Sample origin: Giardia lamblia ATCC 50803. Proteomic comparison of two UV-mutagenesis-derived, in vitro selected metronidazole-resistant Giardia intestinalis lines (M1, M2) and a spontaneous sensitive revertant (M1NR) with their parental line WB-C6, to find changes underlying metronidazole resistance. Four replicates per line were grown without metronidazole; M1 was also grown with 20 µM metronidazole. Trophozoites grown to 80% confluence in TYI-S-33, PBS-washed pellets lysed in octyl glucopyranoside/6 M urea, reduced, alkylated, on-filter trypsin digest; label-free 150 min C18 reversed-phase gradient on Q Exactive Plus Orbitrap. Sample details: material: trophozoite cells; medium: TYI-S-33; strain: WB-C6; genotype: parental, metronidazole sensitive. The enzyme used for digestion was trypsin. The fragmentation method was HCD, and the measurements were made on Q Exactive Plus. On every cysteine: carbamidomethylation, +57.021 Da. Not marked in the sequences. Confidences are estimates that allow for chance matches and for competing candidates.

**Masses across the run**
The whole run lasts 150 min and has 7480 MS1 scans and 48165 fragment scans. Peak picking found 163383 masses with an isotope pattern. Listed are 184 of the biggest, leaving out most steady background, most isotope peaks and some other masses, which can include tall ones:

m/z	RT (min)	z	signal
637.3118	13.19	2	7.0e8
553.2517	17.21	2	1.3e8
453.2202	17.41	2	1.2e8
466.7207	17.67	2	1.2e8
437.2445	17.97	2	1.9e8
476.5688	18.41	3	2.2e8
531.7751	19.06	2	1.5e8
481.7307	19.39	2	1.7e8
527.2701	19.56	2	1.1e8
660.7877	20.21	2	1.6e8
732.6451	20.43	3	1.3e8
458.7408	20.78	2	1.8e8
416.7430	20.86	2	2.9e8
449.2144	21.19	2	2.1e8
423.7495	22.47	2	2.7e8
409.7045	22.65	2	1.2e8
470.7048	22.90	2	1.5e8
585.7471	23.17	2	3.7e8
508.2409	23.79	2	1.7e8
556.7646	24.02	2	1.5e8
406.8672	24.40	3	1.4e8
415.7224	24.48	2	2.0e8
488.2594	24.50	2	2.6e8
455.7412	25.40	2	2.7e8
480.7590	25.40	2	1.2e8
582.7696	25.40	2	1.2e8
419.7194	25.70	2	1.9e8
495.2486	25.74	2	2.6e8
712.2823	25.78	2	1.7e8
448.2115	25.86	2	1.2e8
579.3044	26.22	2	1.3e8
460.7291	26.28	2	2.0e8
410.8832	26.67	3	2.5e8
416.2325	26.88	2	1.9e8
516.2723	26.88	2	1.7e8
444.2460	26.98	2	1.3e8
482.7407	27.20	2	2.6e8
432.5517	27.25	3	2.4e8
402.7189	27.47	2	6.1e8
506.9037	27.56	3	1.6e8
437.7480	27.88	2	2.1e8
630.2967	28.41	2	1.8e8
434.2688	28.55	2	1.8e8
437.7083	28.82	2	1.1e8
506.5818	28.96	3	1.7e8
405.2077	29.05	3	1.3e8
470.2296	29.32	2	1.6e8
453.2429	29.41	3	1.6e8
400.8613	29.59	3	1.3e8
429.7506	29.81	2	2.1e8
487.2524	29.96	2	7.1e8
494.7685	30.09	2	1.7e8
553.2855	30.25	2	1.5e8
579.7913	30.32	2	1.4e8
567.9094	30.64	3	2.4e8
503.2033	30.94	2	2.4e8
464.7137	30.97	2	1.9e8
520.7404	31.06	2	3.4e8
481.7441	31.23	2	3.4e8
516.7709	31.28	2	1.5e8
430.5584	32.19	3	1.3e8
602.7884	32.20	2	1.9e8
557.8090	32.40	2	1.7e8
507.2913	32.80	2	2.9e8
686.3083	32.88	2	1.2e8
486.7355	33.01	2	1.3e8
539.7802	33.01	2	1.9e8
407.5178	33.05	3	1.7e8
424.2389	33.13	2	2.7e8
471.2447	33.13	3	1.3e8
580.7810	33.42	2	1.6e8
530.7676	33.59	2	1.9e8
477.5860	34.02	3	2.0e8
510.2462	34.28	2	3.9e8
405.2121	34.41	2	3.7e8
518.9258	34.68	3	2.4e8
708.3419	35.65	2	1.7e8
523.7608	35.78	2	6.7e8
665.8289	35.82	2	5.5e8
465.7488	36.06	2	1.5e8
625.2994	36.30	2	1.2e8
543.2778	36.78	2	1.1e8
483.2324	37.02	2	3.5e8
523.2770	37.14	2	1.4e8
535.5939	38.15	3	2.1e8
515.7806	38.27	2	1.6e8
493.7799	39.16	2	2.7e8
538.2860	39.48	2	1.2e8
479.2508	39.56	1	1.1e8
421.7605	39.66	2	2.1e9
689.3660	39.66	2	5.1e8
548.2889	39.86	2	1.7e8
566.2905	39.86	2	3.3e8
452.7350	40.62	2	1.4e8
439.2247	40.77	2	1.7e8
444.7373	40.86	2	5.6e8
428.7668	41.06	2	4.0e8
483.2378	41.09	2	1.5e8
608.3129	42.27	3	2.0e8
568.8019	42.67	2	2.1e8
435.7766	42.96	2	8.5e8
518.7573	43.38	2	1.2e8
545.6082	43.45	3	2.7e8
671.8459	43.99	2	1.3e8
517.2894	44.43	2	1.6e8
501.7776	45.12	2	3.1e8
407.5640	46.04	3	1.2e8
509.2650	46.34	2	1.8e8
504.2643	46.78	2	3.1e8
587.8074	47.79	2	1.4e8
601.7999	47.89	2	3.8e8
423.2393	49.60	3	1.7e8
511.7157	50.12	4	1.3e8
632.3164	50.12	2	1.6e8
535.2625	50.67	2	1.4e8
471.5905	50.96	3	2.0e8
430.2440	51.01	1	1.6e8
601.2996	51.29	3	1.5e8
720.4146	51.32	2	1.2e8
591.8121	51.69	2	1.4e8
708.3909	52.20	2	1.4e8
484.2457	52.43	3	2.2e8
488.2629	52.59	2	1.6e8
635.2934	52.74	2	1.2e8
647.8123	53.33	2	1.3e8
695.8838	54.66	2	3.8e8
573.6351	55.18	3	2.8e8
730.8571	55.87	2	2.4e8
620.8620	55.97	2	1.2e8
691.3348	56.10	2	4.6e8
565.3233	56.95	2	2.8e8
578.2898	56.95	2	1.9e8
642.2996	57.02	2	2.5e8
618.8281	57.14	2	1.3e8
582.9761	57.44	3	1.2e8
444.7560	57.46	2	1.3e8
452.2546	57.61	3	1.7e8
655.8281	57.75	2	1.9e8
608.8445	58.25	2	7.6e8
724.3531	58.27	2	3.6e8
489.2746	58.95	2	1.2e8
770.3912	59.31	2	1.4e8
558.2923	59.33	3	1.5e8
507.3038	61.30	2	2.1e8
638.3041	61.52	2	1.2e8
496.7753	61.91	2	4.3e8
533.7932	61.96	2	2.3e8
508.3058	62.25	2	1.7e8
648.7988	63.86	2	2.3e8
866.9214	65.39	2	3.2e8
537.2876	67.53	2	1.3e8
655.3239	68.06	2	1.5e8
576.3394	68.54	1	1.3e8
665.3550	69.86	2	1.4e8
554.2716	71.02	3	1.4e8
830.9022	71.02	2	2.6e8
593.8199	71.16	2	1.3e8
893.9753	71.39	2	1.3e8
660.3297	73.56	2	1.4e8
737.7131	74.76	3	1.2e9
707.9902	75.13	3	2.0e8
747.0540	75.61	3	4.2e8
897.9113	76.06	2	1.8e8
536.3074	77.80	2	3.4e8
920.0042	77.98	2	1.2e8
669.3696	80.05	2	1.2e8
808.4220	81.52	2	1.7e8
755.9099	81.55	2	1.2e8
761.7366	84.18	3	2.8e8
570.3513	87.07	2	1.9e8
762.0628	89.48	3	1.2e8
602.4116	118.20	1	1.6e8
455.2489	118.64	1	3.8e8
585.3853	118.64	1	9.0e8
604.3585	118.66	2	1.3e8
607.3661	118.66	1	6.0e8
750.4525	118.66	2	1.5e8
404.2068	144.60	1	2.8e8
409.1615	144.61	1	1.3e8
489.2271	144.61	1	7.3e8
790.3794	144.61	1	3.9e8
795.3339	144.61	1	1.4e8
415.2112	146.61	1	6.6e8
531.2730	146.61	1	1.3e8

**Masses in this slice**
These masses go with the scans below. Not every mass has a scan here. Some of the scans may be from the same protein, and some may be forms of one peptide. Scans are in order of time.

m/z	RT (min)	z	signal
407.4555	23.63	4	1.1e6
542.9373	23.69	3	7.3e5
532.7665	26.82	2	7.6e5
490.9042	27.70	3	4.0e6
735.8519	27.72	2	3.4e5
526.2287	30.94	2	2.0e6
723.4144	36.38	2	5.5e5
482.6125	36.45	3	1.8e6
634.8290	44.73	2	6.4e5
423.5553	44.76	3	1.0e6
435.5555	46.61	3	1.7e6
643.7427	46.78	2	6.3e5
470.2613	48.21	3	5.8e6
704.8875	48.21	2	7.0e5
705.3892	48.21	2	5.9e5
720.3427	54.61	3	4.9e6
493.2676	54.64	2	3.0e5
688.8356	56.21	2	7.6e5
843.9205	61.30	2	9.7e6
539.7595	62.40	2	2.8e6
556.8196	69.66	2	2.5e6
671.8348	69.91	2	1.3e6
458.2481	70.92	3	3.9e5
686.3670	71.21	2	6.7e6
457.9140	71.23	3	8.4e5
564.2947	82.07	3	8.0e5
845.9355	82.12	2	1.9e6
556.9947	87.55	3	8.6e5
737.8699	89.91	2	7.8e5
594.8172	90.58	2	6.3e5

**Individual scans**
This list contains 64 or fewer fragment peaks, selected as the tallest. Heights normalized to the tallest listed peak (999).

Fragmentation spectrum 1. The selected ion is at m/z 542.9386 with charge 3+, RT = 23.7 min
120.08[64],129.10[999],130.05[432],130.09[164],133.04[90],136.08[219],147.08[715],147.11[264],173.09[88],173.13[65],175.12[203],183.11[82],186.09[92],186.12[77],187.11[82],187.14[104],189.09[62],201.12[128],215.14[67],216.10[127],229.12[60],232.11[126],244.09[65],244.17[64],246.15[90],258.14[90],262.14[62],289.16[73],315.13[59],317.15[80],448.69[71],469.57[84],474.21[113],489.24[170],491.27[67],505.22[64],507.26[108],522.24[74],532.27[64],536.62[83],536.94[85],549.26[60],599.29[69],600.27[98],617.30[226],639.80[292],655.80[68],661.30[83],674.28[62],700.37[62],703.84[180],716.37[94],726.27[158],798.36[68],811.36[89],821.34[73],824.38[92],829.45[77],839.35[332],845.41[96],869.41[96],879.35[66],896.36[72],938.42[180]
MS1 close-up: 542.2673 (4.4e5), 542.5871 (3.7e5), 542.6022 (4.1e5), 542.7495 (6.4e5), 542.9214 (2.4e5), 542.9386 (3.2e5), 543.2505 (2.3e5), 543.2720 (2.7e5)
Sequence: RLSSGSGALHDFHDK - 0.90
From: Uncharacterized protein (GL50803_0016844, A8BTM8)
Matched peaks:
- 120.08: imm F
- 129.10: y1-H2O
- 130.09: y1-NH3
- 147.11: y1
- 262.14: y2
- 532.27: b11-H2O++
- 716.37: b8
- 798.36: y6
- 829.45: b9

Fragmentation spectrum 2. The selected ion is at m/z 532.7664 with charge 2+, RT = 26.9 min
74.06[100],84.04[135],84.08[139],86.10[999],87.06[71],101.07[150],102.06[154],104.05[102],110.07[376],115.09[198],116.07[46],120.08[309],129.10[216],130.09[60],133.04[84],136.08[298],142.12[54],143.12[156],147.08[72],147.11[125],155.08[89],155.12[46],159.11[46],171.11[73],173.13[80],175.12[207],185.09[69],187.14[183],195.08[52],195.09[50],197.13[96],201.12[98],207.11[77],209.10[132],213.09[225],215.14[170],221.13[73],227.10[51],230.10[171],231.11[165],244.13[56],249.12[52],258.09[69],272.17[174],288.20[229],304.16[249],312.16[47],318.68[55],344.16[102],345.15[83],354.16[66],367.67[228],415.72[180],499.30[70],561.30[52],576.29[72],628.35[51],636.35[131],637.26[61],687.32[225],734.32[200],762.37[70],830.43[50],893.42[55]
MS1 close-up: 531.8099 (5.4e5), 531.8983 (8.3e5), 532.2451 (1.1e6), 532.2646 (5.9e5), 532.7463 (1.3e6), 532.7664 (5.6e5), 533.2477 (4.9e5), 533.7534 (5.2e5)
Sequence: no peptide assigned

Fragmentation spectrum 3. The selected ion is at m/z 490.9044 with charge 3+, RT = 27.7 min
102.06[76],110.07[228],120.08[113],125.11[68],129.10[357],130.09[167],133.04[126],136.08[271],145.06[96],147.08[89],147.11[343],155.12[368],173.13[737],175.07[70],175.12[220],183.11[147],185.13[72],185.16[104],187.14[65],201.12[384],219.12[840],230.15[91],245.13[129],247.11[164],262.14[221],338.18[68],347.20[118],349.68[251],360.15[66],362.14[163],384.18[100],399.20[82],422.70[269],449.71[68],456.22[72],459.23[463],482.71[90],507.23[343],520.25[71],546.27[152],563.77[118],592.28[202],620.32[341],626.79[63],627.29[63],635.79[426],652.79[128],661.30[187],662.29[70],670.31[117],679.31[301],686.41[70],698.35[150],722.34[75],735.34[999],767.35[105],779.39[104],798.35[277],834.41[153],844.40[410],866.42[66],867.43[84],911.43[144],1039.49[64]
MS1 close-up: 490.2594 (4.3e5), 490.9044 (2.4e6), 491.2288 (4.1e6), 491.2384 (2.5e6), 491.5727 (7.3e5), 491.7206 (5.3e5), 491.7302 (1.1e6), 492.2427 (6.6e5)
Compared with scan 1, the neutral mass is about 156.10 Da lighter. Recurring here: scan 1's y1, y2 and y6.
Sequence: LSSGSGALHDFHDK - 0.99
From: Uncharacterized protein (GL50803_0016844, A8BTM8)
Matched peaks:
- 110.07: imm H
- 120.08: imm F
- 129.10: y1-H2O
- 130.09: y1-NH3
- 147.11: y1
- 173.13: a2
- 183.11: b2-H2O
- 201.12: b2
- 262.14: y2
- 399.20: y3
- 456.22: y7++
- 520.25: y9++
- 546.27: y4
- 563.77: y10++
- 592.28: y11++
- 626.79: y12-H2O++
- 627.29: y12-H2O++ M+1
- 635.79: y12++
- 661.30: y5
- 670.31: y13-H2O++
- 679.31: y13++
- 798.35: y6
- 911.43: y7
- 1039.49: y9

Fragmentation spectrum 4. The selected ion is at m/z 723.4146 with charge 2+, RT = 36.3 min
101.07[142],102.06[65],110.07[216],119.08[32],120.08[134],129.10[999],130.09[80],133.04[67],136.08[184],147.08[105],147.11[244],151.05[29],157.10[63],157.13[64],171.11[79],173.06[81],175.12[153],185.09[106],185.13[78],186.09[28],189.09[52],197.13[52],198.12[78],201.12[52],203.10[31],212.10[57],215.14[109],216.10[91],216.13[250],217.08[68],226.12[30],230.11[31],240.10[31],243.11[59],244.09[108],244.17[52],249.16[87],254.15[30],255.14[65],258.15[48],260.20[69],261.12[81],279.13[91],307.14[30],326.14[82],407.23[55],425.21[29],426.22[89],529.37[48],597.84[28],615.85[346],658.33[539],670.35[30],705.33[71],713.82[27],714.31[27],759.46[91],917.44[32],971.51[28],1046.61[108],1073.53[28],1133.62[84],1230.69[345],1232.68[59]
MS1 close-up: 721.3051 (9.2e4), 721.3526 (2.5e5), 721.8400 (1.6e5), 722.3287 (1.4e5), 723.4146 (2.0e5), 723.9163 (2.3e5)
Sequence: SKPSSTVTEGVIIK - 0.99
From: 26S protease regulatory subunit 6A (GL50803_004365, A8BN33)
Matched peaks:
- 102.06: imm E
- 129.10: y1-H2O
- 130.09: y1-NH3
- 147.11: y1
- 198.12: b2-H2O
- 216.13: b2
- 260.20: y2
- 529.37: y5
- 615.85: y12++
- 670.35: b7-NH3
- 759.46: y7
- 1046.61: y10
- 1073.53: b11
- 1230.69: y12

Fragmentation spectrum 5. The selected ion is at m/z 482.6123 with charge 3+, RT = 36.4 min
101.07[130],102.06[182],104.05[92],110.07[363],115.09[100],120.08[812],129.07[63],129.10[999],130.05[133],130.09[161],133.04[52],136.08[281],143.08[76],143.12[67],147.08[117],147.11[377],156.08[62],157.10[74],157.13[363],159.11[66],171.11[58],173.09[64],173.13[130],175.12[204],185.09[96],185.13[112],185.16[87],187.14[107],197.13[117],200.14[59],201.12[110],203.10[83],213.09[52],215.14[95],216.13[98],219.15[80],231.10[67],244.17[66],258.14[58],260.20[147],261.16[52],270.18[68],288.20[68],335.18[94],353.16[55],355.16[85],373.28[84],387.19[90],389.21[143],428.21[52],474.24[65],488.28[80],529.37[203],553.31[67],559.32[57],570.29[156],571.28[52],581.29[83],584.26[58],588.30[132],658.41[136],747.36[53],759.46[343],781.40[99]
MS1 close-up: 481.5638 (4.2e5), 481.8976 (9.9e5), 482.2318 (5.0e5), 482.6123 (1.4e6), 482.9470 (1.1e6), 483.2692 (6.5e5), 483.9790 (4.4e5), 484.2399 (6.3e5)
The same neutral mass as scan 4, at another charge and at about the same time. Recurring here: that scan's b2, y1, y2, y5 and y7.
Sequence: SKPSSTVTEGVIIK - 0.99
From: 26S protease regulatory subunit 6A (GL50803_004365, A8BN33)
Matched peaks:
- 102.06: imm E
- 129.10: y1-H2O
- 130.09: y1-NH3
- 147.11: y1
- 157.10: b3++
- 187.14: y3++
- 216.13: b2
- 260.20: y2
- 270.18: GVI internal
- 335.18: b7-H2O++
- 373.28: y3
- 387.19: VTEG internal
- 529.37: y5
- 570.29: b6-H2O
- 588.30: b6
- 658.41: y6
- 759.46: y7

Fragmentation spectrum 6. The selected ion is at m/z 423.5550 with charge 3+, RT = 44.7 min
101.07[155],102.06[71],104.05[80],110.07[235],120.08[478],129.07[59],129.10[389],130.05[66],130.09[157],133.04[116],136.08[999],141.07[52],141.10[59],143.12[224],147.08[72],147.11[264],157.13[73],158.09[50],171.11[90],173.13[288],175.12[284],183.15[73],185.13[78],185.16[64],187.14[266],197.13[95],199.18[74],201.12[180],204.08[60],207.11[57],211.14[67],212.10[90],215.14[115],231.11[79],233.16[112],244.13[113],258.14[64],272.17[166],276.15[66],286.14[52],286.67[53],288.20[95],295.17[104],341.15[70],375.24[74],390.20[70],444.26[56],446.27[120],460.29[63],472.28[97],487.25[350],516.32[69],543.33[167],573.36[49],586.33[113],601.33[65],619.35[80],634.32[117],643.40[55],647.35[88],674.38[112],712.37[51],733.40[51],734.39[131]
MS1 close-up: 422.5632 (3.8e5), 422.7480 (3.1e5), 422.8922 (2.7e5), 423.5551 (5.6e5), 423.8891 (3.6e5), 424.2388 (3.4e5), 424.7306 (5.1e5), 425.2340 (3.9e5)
Sequence: KIEFTYPNEK - 0.99
From: 26S protease regulatory subunit 6A (GL50803_004365, A8BN33)
Matched peaks:
- 102.06: imm E
- 120.08: imm F
- 129.10: y1-H2O
- 130.09: y1-NH3
- 136.08: imm Y
- 147.11: y1
- 244.13: y4++
- 258.14: y2-H2O
- 276.15: y2
- 341.15: PNE internal
- 390.20: y3
- 487.25: y4
- 601.33: b5-H2O
- 619.35: b5

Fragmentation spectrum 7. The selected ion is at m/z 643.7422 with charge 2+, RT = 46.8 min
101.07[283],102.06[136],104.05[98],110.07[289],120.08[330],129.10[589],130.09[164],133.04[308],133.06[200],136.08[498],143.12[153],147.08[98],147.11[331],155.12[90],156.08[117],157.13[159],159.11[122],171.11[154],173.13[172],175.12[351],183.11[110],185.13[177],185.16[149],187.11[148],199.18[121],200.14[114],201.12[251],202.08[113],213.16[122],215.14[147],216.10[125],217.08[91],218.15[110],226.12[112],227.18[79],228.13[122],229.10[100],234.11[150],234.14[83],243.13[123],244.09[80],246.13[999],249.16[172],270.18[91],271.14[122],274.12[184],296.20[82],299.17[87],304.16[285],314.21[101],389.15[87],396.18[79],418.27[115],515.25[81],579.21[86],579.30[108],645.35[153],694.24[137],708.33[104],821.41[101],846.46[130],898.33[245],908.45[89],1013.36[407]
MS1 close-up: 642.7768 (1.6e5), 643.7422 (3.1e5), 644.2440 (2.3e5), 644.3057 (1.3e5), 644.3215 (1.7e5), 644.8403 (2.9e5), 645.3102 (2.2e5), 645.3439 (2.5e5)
Sequence: CLDGFDCDER - 0.99
From: 26S protease regulatory subunit 6A (GL50803_004365, A8BN33)
Matched peaks:
- 102.06: imm E
- 120.08: imm F
- 133.04: a1
- 175.12: y1
- 246.13: a2
- 274.12: b2
- 304.16: y2
- 389.15: b3
- 694.24: y5
- 898.33: y7
- 1013.36: y8

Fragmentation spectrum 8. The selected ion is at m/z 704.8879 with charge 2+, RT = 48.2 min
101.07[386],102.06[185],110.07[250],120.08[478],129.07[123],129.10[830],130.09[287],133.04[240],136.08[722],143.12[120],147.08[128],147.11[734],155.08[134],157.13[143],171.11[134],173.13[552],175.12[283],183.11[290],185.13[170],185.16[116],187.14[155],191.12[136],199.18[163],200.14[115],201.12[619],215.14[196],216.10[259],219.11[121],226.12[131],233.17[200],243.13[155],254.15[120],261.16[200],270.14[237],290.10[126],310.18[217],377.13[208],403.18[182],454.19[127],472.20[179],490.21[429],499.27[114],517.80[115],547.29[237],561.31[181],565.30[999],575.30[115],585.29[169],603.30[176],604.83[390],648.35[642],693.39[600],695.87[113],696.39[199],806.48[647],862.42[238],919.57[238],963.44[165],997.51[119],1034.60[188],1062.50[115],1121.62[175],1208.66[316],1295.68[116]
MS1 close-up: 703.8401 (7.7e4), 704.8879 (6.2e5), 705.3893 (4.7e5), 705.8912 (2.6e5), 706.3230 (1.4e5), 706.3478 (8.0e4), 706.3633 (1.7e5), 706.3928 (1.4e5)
Sequence: LSSSDIIKPSAYK - 0.99
From: Uncharacterized protein (GL50803_0016844, A8BTM8)
Matched peaks:
- 129.10: y1-H2O
- 130.09: y1-NH3
- 136.08: imm Y
- 147.11: y1
- 173.13: a2
- 183.11: b2-H2O
- 201.12: b2
- 270.14: b3-H2O
- 290.10: SSD internal
- 310.18: y2
- 377.13: SSSD internal
- 403.18: SSDI internal
- 472.20: b5-H2O
- 490.21: b5
- 517.80: y9++
- 547.29: y5-H2O
- 561.31: y10++
- 565.30: y5
- 575.30: a6
- 585.29: b6-H2O
- 603.30: b6
- 604.83: y11++
- 648.35: y12++
- 693.39: y6
- 695.87: precursor-H2O++
- 696.39: precursor-NH3++
- 806.48: y7
- 919.57: y8
- 1034.60: y9
- 1121.62: y10
- 1208.66: y11
- 1295.68: y12

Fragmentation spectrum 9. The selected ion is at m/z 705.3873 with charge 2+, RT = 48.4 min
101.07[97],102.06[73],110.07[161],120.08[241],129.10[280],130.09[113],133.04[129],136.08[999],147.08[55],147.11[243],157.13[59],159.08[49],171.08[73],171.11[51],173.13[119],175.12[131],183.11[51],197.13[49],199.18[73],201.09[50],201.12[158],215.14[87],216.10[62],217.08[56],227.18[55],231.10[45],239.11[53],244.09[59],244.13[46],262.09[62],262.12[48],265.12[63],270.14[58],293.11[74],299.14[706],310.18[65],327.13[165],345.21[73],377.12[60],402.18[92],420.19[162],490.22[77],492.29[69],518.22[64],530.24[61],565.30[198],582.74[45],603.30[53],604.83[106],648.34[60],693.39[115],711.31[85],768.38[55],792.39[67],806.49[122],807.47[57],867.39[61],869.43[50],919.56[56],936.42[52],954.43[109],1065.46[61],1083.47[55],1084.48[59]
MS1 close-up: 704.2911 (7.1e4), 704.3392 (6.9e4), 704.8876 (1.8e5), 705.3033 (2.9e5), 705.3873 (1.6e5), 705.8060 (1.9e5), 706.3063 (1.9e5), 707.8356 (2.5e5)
Sequence: LSSSDIIKPSAYK selected as M+1 - 0.99
From: Uncharacterized protein (GL50803_0016844, A8BTM8)
Matched peaks:
- 129.10: y1-H2O
- 130.09: y1-NH3
- 136.08: imm Y
- 147.11: y1
- 173.13: a2
- 183.11: b2-H2O
- 201.12: b2
- 270.14: b3-H2O
- 310.18: y2
- 490.22: b5
- 565.30: y5
- 603.30: b6
- 604.83: y11++
- 648.34: y12++
- 693.39: y6
- 806.49: y7
- 919.56: y8

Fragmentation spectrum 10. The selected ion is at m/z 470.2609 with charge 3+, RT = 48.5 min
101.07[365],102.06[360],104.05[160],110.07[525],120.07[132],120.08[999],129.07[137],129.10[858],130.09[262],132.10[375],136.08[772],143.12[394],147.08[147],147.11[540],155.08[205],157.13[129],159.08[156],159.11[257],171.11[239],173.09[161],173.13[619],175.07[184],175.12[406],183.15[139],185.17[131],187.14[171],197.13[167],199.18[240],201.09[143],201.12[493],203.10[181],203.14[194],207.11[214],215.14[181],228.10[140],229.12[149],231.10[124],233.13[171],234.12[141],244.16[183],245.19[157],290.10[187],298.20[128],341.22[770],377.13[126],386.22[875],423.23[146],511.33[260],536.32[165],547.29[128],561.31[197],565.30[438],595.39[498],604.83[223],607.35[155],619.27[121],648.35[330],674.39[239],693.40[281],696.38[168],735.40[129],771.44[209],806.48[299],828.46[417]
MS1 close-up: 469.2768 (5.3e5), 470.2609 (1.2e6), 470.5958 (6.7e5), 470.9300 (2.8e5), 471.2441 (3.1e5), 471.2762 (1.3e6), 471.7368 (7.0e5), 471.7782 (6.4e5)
Same neutral mass as scan 8, in a different charge state and at about the same time. Shared peaks include scan 8's b2, y1, y5, y6, y7, y10++, y11++ and y12++.
Sequence: LSSSDIIKPSAYK - 0.99
From: Uncharacterized protein (GL50803_0016844, A8BTM8)
Matched peaks:
- 129.10: y1-H2O
- 130.09: y1-NH3
- 136.08: imm Y
- 147.08: y2-NH3++
- 147.11: y1
- 173.13: a2
- 201.12: b2
- 290.10: SSD internal
- 377.13: SSSD internal
- 547.29: y5-H2O
- 561.31: y10++
- 565.30: y5
- 604.83: y11++
- 648.35: y12++
- 693.40: y6
- 806.48: y7

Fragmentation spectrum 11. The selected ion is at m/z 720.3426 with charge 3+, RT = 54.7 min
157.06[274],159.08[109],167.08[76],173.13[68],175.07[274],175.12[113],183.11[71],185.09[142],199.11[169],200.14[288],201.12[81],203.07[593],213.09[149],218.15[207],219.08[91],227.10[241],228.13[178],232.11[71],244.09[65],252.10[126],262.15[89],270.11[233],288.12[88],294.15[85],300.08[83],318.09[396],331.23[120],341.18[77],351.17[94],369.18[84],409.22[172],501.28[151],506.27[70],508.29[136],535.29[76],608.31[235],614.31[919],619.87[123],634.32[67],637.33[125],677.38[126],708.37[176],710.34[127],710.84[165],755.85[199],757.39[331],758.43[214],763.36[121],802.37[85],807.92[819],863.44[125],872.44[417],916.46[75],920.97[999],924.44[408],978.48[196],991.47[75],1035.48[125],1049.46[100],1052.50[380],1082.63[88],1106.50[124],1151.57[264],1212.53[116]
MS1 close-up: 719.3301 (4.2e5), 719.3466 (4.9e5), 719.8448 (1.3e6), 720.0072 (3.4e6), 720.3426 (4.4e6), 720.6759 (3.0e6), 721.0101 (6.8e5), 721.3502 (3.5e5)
Sequence: SDDPETCDRPGAVGLQEIAK selected as M+1 - 0.99
From: 26S protease regulatory subunit 6A (GL50803_004365, A8BN33)
Matched peaks:
- 175.07: a2
- 185.09: DP-CO internal
- 199.11: PE-CO internal
- 200.14: y2-H2O
- 201.12: y2-NH3
- 203.07: b2
- 213.09: DP internal
- 218.15: y2
- 227.10: PE internal
- 228.13: GAV internal
- 300.08: b3-H2O
- 318.09: b3
- 331.23: y3
- 614.31: y17+++
- 619.87: y12++
- 677.38: y13++
- 757.39: y14++
- 807.92: y15++
- 863.44: y16-H2O++
- 872.44: y16++
- 920.97: y17++
- 978.48: y18++
- 1082.63: y11

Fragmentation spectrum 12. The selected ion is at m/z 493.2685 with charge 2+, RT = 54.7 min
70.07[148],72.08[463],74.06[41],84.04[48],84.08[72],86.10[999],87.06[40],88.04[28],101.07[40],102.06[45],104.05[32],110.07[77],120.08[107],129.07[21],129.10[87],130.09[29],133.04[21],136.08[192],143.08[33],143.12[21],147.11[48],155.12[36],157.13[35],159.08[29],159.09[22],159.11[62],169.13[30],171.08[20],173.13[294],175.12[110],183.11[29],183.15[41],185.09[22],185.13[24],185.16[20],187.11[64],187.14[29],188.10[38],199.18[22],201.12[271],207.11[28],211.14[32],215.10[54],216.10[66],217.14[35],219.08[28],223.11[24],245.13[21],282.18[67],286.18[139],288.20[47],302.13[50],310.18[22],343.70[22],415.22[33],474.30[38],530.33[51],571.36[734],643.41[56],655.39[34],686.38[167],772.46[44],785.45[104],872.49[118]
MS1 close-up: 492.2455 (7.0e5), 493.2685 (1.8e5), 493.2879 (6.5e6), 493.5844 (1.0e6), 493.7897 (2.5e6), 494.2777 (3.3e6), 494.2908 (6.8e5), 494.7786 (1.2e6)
Sequence: unassigned

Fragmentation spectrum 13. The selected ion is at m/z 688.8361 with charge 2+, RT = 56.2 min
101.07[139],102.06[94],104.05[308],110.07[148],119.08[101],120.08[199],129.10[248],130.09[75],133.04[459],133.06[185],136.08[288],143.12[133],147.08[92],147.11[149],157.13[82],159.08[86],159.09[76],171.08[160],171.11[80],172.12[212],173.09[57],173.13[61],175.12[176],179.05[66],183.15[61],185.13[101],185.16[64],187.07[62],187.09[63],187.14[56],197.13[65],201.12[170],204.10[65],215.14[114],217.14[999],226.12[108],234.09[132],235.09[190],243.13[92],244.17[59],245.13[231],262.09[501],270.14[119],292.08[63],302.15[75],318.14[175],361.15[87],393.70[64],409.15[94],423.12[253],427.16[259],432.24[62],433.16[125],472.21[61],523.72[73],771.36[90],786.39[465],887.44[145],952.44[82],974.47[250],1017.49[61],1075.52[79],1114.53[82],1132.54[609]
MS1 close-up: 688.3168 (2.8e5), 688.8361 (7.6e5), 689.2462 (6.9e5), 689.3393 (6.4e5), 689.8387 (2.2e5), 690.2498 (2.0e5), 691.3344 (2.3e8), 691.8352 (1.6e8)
Sequence: MIGTSTPQEWAR - 0.99
From: Alpha-12 giardin (GL50803_0010073, E2RTX8)
Matched peaks:
- 101.07: imm Q
- 102.06: imm E
- 104.05: imm M
- 159.09: imm W
- 175.12: y1
- 217.14: a2
- 245.13: b2
- 302.15: b3
- 393.70: y6++
- 432.24: y3
- 472.21: b5-H2O
- 786.39: y6
- 887.44: y7
- 974.47: y8
- 1075.52: y9
- 1114.53: y10-H2O
- 1132.54: y10

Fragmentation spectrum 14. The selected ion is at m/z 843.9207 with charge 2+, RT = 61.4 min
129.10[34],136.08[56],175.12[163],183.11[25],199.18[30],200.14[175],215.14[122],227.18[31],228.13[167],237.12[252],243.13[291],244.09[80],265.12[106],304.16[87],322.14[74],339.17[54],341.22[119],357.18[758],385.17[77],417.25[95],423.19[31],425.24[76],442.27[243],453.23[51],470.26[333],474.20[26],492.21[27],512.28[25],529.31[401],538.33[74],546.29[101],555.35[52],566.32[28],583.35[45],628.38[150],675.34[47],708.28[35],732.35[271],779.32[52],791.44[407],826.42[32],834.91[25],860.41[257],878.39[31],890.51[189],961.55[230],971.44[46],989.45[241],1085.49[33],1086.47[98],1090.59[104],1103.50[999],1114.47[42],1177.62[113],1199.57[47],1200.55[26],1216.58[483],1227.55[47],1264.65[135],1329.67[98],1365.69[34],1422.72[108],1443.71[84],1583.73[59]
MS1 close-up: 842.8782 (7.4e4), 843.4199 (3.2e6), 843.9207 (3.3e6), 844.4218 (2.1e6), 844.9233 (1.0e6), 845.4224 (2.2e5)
Sequence: TYGTSSEAVYVPSVAR - 0.99
From: Uncharacterized protein (GL50803_0016844, A8BTM8)
Matched peaks:
- 136.08: imm Y
- 175.12: y1
- 237.12: a2
- 265.12: b2
- 322.14: b3
- 423.19: b4
- 492.21: b5-H2O
- 512.28: y5-NH3
- 529.31: y5
- 628.38: y6
- 708.28: b7-H2O
- 779.32: b8-H2O
- 791.44: y7
- 878.39: b9-H2O
- 890.51: y8
- 961.55: y9
- 1090.59: y10
- 1177.62: y11
- 1264.65: y12
- 1365.69: y13
- 1422.72: y14
Apparently also in the isolation window: LENLINEQGEEIER, charge 2, m/z 843.42; its peaks: b2 243.13, y2 304.16, b3 357.18, y3 417.25, b4 470.26, y4 546.29, b5 583.35, y5 675.34, y6 732.35, y7 860.41, y8 989.45, y9 1103.50, y10 1216.58, y11 1329.67, y12 1443.71

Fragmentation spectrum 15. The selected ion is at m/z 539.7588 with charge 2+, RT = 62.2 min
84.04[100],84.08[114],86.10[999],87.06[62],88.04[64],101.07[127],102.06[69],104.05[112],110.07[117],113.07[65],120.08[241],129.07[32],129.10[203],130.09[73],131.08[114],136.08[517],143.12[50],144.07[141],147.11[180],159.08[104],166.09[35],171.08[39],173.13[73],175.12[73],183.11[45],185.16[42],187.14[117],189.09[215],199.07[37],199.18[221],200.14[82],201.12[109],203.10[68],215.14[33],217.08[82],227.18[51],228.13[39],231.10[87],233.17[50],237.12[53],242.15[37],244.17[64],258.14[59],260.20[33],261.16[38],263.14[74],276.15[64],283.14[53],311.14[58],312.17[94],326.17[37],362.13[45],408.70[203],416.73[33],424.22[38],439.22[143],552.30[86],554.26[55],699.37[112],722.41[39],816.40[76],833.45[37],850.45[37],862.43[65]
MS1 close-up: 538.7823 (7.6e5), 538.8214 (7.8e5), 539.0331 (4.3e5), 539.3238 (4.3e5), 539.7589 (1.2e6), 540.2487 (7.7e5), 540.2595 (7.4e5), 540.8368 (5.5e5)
Sequence: DTYFIYEK - 0.99
From: 26S protease regulatory subunit 6A (GL50803_004365, A8BN33)
Matched peaks:
- 84.04: imm E-H2O
- 84.08: imm K-NH3
- 86.10: imm L/I
- 88.04: a1
- 102.06: imm E
- 120.08: imm F
- 129.10: y1-H2O
- 130.09: y1-NH3
- 136.08: imm Y
- 147.11: y1
- 189.09: a2
- 199.07: b2-H2O
- 217.08: b2
- 233.17: FI-CO internal
- 258.14: y2-H2O
- 261.16: FI internal
- 276.15: y2
- 283.14: YF-CO internal
- 311.14: YF internal
- 362.13: b3-H2O
- 424.22: YFI internal
- 439.22: y3
- 552.30: y4
- 699.37: y5
- 862.43: y6

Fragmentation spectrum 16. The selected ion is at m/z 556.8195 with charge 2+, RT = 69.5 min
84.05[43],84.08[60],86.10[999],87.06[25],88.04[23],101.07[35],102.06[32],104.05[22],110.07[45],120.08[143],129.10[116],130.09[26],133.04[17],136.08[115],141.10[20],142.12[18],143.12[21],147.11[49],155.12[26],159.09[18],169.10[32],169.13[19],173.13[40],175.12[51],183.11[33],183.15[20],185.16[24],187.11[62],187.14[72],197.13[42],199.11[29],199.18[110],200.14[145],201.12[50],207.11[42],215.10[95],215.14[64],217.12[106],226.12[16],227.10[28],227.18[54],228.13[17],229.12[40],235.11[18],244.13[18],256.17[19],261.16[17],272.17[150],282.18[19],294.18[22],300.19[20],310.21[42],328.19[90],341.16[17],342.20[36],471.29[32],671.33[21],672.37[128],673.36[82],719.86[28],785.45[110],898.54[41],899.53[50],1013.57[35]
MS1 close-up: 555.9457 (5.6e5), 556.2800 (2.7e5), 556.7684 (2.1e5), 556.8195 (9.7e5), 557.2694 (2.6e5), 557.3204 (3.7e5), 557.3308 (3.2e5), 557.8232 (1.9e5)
Sequence: VDILDPALTR - 0.99
From: 26S protease regulatory subunit 6A (GL50803_004365, A8BN33)
Matched peaks:
- 86.10: imm L/I
- 88.04: imm D
- 141.10: PA-CO internal
- 169.10: PA internal
- 175.12: y1
- 187.11: a2
- 187.14: LT-CO internal
- 197.13: LT-H2O internal
- 199.18: IL-CO internal
- 201.12: DI-CO internal
- 215.10: b2
- 215.14: LT internal
- 227.18: IL internal
- 229.12: DI internal
- 282.18: PAL internal
- 300.19: a3
- 328.19: b3
- 342.20: DIL internal
- 672.37: y6
- 785.45: y7
- 898.54: y8
- 1013.57: y9

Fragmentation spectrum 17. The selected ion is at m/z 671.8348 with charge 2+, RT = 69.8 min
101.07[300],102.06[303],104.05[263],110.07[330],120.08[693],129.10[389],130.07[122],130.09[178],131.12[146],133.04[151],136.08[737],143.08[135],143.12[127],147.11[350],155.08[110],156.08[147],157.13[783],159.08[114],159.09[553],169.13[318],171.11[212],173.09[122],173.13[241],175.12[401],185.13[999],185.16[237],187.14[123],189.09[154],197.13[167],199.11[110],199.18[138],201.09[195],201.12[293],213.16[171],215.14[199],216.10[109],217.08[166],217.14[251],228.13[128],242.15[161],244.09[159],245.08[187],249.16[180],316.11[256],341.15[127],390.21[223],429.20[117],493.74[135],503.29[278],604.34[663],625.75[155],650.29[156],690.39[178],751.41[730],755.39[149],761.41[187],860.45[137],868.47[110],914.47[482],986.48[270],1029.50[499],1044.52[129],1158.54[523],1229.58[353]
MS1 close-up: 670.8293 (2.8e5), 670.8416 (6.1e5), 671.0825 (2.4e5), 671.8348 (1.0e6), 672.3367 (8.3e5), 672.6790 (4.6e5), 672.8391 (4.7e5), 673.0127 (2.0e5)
Sequence: IAEDYFTLTNR - 0.99
From: Alpha-12 giardin (GL50803_0010073, E2RTX8)
Matched peaks:
- 102.06: imm E
- 120.08: imm F
- 136.08: imm Y
- 157.13: a2
- 173.09: AE-CO internal
- 175.12: y1
- 185.13: b2
- 187.14: TL-CO internal
- 197.13: TL-H2O internal
- 201.09: AE internal
- 215.14: TL internal
- 216.10: TN internal
- 217.08: ED-CO internal
- 245.08: ED internal
- 316.11: AED internal
- 390.21: y3
- 429.20: b4
- 503.29: y4
- 604.34: y5
- 751.41: y6
- 914.47: y7
- 1029.50: y8
- 1158.54: y9
- 1229.58: y10

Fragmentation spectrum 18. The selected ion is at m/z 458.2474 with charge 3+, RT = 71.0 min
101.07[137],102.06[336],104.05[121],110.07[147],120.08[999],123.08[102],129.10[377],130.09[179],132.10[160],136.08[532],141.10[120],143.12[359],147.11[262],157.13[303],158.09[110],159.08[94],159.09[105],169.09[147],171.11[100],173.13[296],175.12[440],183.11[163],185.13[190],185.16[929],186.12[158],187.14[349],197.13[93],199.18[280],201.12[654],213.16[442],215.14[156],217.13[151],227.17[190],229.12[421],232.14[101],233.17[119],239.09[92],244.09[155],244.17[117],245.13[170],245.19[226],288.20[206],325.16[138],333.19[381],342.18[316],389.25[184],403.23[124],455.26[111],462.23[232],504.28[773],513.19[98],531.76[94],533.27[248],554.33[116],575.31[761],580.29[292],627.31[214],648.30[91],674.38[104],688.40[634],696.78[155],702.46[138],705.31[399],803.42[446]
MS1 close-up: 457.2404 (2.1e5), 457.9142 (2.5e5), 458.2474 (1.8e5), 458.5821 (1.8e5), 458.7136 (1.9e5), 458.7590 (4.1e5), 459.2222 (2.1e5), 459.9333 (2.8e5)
Sequence: VIPPFIGDAETGR selected as M+1 - 0.99
From: Uncharacterized protein (GL50803_0016844, A8BTM8)
Matched peaks:
- 102.06: imm E
- 120.08: imm F
- 158.09: y1-NH3
- 175.12: y1
- 185.16: a2
- 213.16: b2
- 232.14: y2
- 244.09: GDA internal
- 333.19: y3
- 389.25: b4-H2O
- 455.26: IPPF internal
- 462.23: y4
- 531.76: y10++
- 533.27: y5
- 554.33: b5
- 580.29: y11++
- 627.31: PPFIGD internal
- 648.30: y6
- 705.31: y7

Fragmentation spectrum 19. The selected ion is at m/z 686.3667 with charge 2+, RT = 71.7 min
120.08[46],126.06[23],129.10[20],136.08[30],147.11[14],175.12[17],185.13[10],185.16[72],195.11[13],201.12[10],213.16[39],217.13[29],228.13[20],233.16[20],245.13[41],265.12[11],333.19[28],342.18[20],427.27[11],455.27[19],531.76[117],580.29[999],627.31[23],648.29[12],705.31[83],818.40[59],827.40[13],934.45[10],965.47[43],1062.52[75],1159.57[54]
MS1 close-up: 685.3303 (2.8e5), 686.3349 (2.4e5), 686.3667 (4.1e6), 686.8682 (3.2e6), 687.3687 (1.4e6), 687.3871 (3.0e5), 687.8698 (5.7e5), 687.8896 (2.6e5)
Sequence: VIPPFIGDAETGR - 0.99
From: Uncharacterized protein (GL50803_0016844, A8BTM8)
Matched peaks:
- 120.08: imm F
- 175.12: y1
- 185.16: a2
- 195.11: PP internal
- 213.16: b2
- 217.13: PF-CO internal
- 245.13: PF internal
- 333.19: y3
- 342.18: PPF internal
- 455.27: IPPF internal
- 531.76: y10++
- 580.29: y11++
- 627.31: PPFIGD internal
- 648.29: y6
- 705.31: y7
- 818.40: y8
- 965.47: y9
- 1062.52: y10
- 1159.57: y11

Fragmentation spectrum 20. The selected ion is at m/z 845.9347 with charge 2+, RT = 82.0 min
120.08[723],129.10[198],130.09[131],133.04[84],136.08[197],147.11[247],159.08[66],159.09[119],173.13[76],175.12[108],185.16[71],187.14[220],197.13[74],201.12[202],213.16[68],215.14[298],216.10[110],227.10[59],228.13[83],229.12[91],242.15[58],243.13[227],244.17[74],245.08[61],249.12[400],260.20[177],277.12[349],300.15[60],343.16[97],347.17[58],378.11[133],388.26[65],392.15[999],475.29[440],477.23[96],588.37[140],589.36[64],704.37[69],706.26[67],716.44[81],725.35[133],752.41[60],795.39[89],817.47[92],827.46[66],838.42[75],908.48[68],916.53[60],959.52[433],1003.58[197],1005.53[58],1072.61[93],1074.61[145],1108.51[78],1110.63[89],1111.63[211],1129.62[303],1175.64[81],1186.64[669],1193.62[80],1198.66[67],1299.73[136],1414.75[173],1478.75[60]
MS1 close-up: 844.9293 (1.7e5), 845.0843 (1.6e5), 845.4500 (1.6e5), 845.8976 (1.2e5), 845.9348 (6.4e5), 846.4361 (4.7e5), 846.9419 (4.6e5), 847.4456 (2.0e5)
Sequence: FEDLGGIDQQISQIK - 0.99
From: 26S protease regulatory subunit 6A (GL50803_004365, A8BN33)
Matched peaks:
- 120.08: imm F
- 129.10: y1-H2O
- 130.09: y1-NH3
- 147.11: y1
- 173.13: IS-CO internal
- 201.12: IS internal
- 216.10: SQ internal
- 228.13: LGG internal
- 229.12: DL internal
- 242.15: QI internal
- 245.08: ED internal
- 249.12: a2
- 260.20: y2
- 277.12: b2
- 343.16: DLGG internal
- 388.26: y3
- 392.15: b3
- 475.29: y4
- 588.37: y5
- 716.44: y6
- 827.46: y7-NH3
- 959.52: y8
- 1072.61: y9
- 1129.62: y10
- 1186.64: y11
- 1299.73: y12
- 1414.75: y13

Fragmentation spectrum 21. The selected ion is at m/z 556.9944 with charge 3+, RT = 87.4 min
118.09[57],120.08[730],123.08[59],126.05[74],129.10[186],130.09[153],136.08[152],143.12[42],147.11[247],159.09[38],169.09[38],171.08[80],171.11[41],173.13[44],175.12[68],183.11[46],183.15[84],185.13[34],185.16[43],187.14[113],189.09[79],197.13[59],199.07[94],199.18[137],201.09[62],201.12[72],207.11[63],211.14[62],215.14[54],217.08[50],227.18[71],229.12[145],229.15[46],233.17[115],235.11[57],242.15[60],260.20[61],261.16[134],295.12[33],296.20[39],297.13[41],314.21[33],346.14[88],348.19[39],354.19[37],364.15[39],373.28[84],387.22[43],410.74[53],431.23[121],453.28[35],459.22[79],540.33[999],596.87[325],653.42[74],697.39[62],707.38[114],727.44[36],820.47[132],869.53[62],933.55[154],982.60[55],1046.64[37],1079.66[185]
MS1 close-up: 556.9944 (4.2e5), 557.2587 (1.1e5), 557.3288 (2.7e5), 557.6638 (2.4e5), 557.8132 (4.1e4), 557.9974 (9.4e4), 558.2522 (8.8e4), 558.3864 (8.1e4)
Sequence: ESFLLPLQRPDLLK - 0.99
From: 26S protease regulatory subunit 6A (GL50803_004365, A8BN33)
Matched peaks:
- 120.08: imm F
- 129.10: y1-H2O
- 130.09: y1-NH3
- 147.11: y1
- 183.15: LP-CO internal
- 187.14: y3++
- 189.09: a2
- 199.07: b2-H2O
- 199.18: LL-CO internal
- 201.12: DL-CO internal
- 207.11: SF-CO internal
- 211.14: LP internal
- 217.08: b2
- 227.18: LL internal
- 229.12: DL internal
- 233.17: FL-CO internal
- 235.11: SF internal
- 242.15: LQ internal
- 260.20: y2
- 261.16: FL internal
- 346.14: b3-H2O
- 348.19: SFL internal
- 364.15: b3
- 373.28: y3
- 459.22: b4-H2O
- 540.33: y9++
- 596.87: y10++
- 653.42: y11++
- 707.38: PLQRPD internal
- 869.53: y7
- 982.60: y8
- 1079.66: y9

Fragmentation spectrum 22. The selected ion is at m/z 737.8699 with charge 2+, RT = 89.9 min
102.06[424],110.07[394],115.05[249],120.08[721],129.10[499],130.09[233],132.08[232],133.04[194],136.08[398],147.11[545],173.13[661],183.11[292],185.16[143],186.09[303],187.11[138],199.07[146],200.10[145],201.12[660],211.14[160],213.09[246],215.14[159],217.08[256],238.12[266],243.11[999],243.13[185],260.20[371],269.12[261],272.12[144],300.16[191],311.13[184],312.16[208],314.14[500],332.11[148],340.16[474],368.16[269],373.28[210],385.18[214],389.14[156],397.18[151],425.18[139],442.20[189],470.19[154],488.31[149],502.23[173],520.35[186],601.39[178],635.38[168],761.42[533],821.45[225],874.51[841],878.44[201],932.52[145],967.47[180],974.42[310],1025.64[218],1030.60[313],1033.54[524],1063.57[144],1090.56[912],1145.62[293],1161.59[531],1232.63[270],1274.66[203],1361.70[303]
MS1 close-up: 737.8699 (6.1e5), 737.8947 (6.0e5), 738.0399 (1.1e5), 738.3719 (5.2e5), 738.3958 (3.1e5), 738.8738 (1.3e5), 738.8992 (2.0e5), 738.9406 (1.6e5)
Sequence: GGQAAGPDWDFILK - 0.99
From: Alpha-12 giardin (GL50803_0010073, E2RTX8)
Matched peaks:
- 115.05: b2
- 120.08: imm F
- 129.10: y1-H2O
- 130.09: y1-NH3
- 147.11: y1
- 200.10: AAG internal
- 243.11: b3
- 260.20: y2
- 314.14: b4
- 368.16: b5-NH3
- 373.28: y3
- 385.18: b5
- 425.18: b6-NH3
- 520.35: y4
- 635.38: y5
- 821.45: y6
- 1033.54: y8
- 1090.56: y9
- 1161.59: y10
- 1232.63: y11

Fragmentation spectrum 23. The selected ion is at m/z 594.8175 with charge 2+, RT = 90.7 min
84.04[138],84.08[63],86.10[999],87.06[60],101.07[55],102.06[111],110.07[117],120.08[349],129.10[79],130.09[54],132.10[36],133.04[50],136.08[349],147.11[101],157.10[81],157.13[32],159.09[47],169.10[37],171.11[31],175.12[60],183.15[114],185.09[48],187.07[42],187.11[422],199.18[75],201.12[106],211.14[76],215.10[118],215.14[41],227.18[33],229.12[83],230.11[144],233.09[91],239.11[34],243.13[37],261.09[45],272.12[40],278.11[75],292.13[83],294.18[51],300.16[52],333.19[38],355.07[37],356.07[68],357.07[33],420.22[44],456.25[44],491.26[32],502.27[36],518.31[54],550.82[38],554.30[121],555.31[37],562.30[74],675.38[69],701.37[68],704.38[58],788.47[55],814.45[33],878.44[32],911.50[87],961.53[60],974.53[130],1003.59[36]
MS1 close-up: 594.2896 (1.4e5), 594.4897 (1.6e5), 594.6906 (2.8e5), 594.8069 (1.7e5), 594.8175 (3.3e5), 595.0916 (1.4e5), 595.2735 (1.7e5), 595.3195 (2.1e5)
Sequence: DVGELLAASWK - 0.99
From: Alpha-12 giardin (GL50803_0010073, E2RTX8)
Matched peaks:
- 84.04: imm E-H2O
- 84.08: imm K-NH3
- 86.10: imm L/I
- 102.06: imm E
- 129.10: y1-H2O
- 130.09: y1-NH3
- 147.11: y1
- 159.09: imm W
- 187.11: a2
- 215.10: b2
- 230.11: AAS internal
- 272.12: b3
- 300.16: GEL internal
- 333.19: y2
- 420.22: y3
- 491.26: y4
- 562.30: y5
- 675.38: y6
- 788.47: y7
- 974.53: y9

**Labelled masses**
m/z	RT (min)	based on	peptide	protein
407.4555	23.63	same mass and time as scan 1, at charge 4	RLSSGSGALHDFHDK	Uncharacterized protein (A8BTM8)
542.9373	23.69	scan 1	RLSSGSGALHDFHDK	Uncharacterized protein (A8BTM8)
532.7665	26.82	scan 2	no label	-
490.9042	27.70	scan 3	LSSGSGALHDFHDK	Uncharacterized protein (A8BTM8)
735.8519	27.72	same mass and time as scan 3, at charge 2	LSSGSGALHDFHDK	Uncharacterized protein (A8BTM8)
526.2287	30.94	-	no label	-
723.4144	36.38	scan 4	SKPSSTVTEGVIIK	26S protease regulatory subunit 6A (A8BN33)
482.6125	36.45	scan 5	SKPSSTVTEGVIIK	26S protease regulatory subunit 6A (A8BN33)
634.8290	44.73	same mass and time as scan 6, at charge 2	KIEFTYPNEK	26S protease regulatory subunit 6A (A8BN33)
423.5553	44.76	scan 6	KIEFTYPNEK	26S protease regulatory subunit 6A (A8BN33)
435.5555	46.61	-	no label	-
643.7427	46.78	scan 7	CLDGFDCDER	26S protease regulatory subunit 6A (A8BN33)
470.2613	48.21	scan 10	LSSSDIIKPSAYK	Uncharacterized protein (A8BTM8)
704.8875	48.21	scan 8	LSSSDIIKPSAYK	Uncharacterized protein (A8BTM8)
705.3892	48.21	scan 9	LSSSDIIKPSAYK selected as M+1	Uncharacterized protein (A8BTM8)
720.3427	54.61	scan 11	SDDPETCDRPGAVGLQEIAK selected as M+1	26S protease regulatory subunit 6A (A8BN33)
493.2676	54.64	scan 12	no label	-
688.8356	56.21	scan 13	MIGTSTPQEWAR	Alpha-12 giardin (E2RTX8)
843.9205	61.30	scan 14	TYGTSSEAVYVPSVAR	Uncharacterized protein (A8BTM8)
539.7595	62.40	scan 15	DTYFIYEK	26S protease regulatory subunit 6A (A8BN33)
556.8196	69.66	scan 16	VDILDPALTR	26S protease regulatory subunit 6A (A8BN33)
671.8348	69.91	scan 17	IAEDYFTLTNR	Alpha-12 giardin (E2RTX8)
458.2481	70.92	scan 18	VIPPFIGDAETGR selected as M+1	Uncharacterized protein (A8BTM8)
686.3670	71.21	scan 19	VIPPFIGDAETGR	Uncharacterized protein (A8BTM8)
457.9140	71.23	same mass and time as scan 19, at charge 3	VIPPFIGDAETGR	Uncharacterized protein (A8BTM8)
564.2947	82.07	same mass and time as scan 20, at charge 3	FEDLGGIDQQISQIK	26S protease regulatory subunit 6A (A8BN33)
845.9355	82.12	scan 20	FEDLGGIDQQISQIK	26S protease regulatory subunit 6A (A8BN33)
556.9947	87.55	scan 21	ESFLLPLQRPDLLK	26S protease regulatory subunit 6A (A8BN33)
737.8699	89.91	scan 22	GGQAAGPDWDFILK	Alpha-12 giardin (E2RTX8)
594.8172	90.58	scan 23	DVGELLAASWK	Alpha-12 giardin (E2RTX8)

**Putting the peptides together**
- Scans 1, 3, 8, 9, 10, 14, 18 and 19: 5 peptides of Uncharacterized protein (GL50803_0016844, A8BTM8). These scans cover residues 40-54, 195-207 and 214-242 of its 324 residues.
- Scans 4, 5, 6, 7, 11, 15, 16, 20 and 21: 8 peptides of 26S protease regulatory subunit 6A (GL50803_004365, A8BN33). These scans cover residues 151-164, 195-202, 224-252, 366-375, 385-394, 401-410 and 429-448 of its 501 residues.
- Scans 13, 17, 22 and 23: 4 peptides of Alpha-12 giardin (GL50803_0010073, E2RTX8). These scans cover residues 41-51, 64-74 and 191-216 of its 323 residues.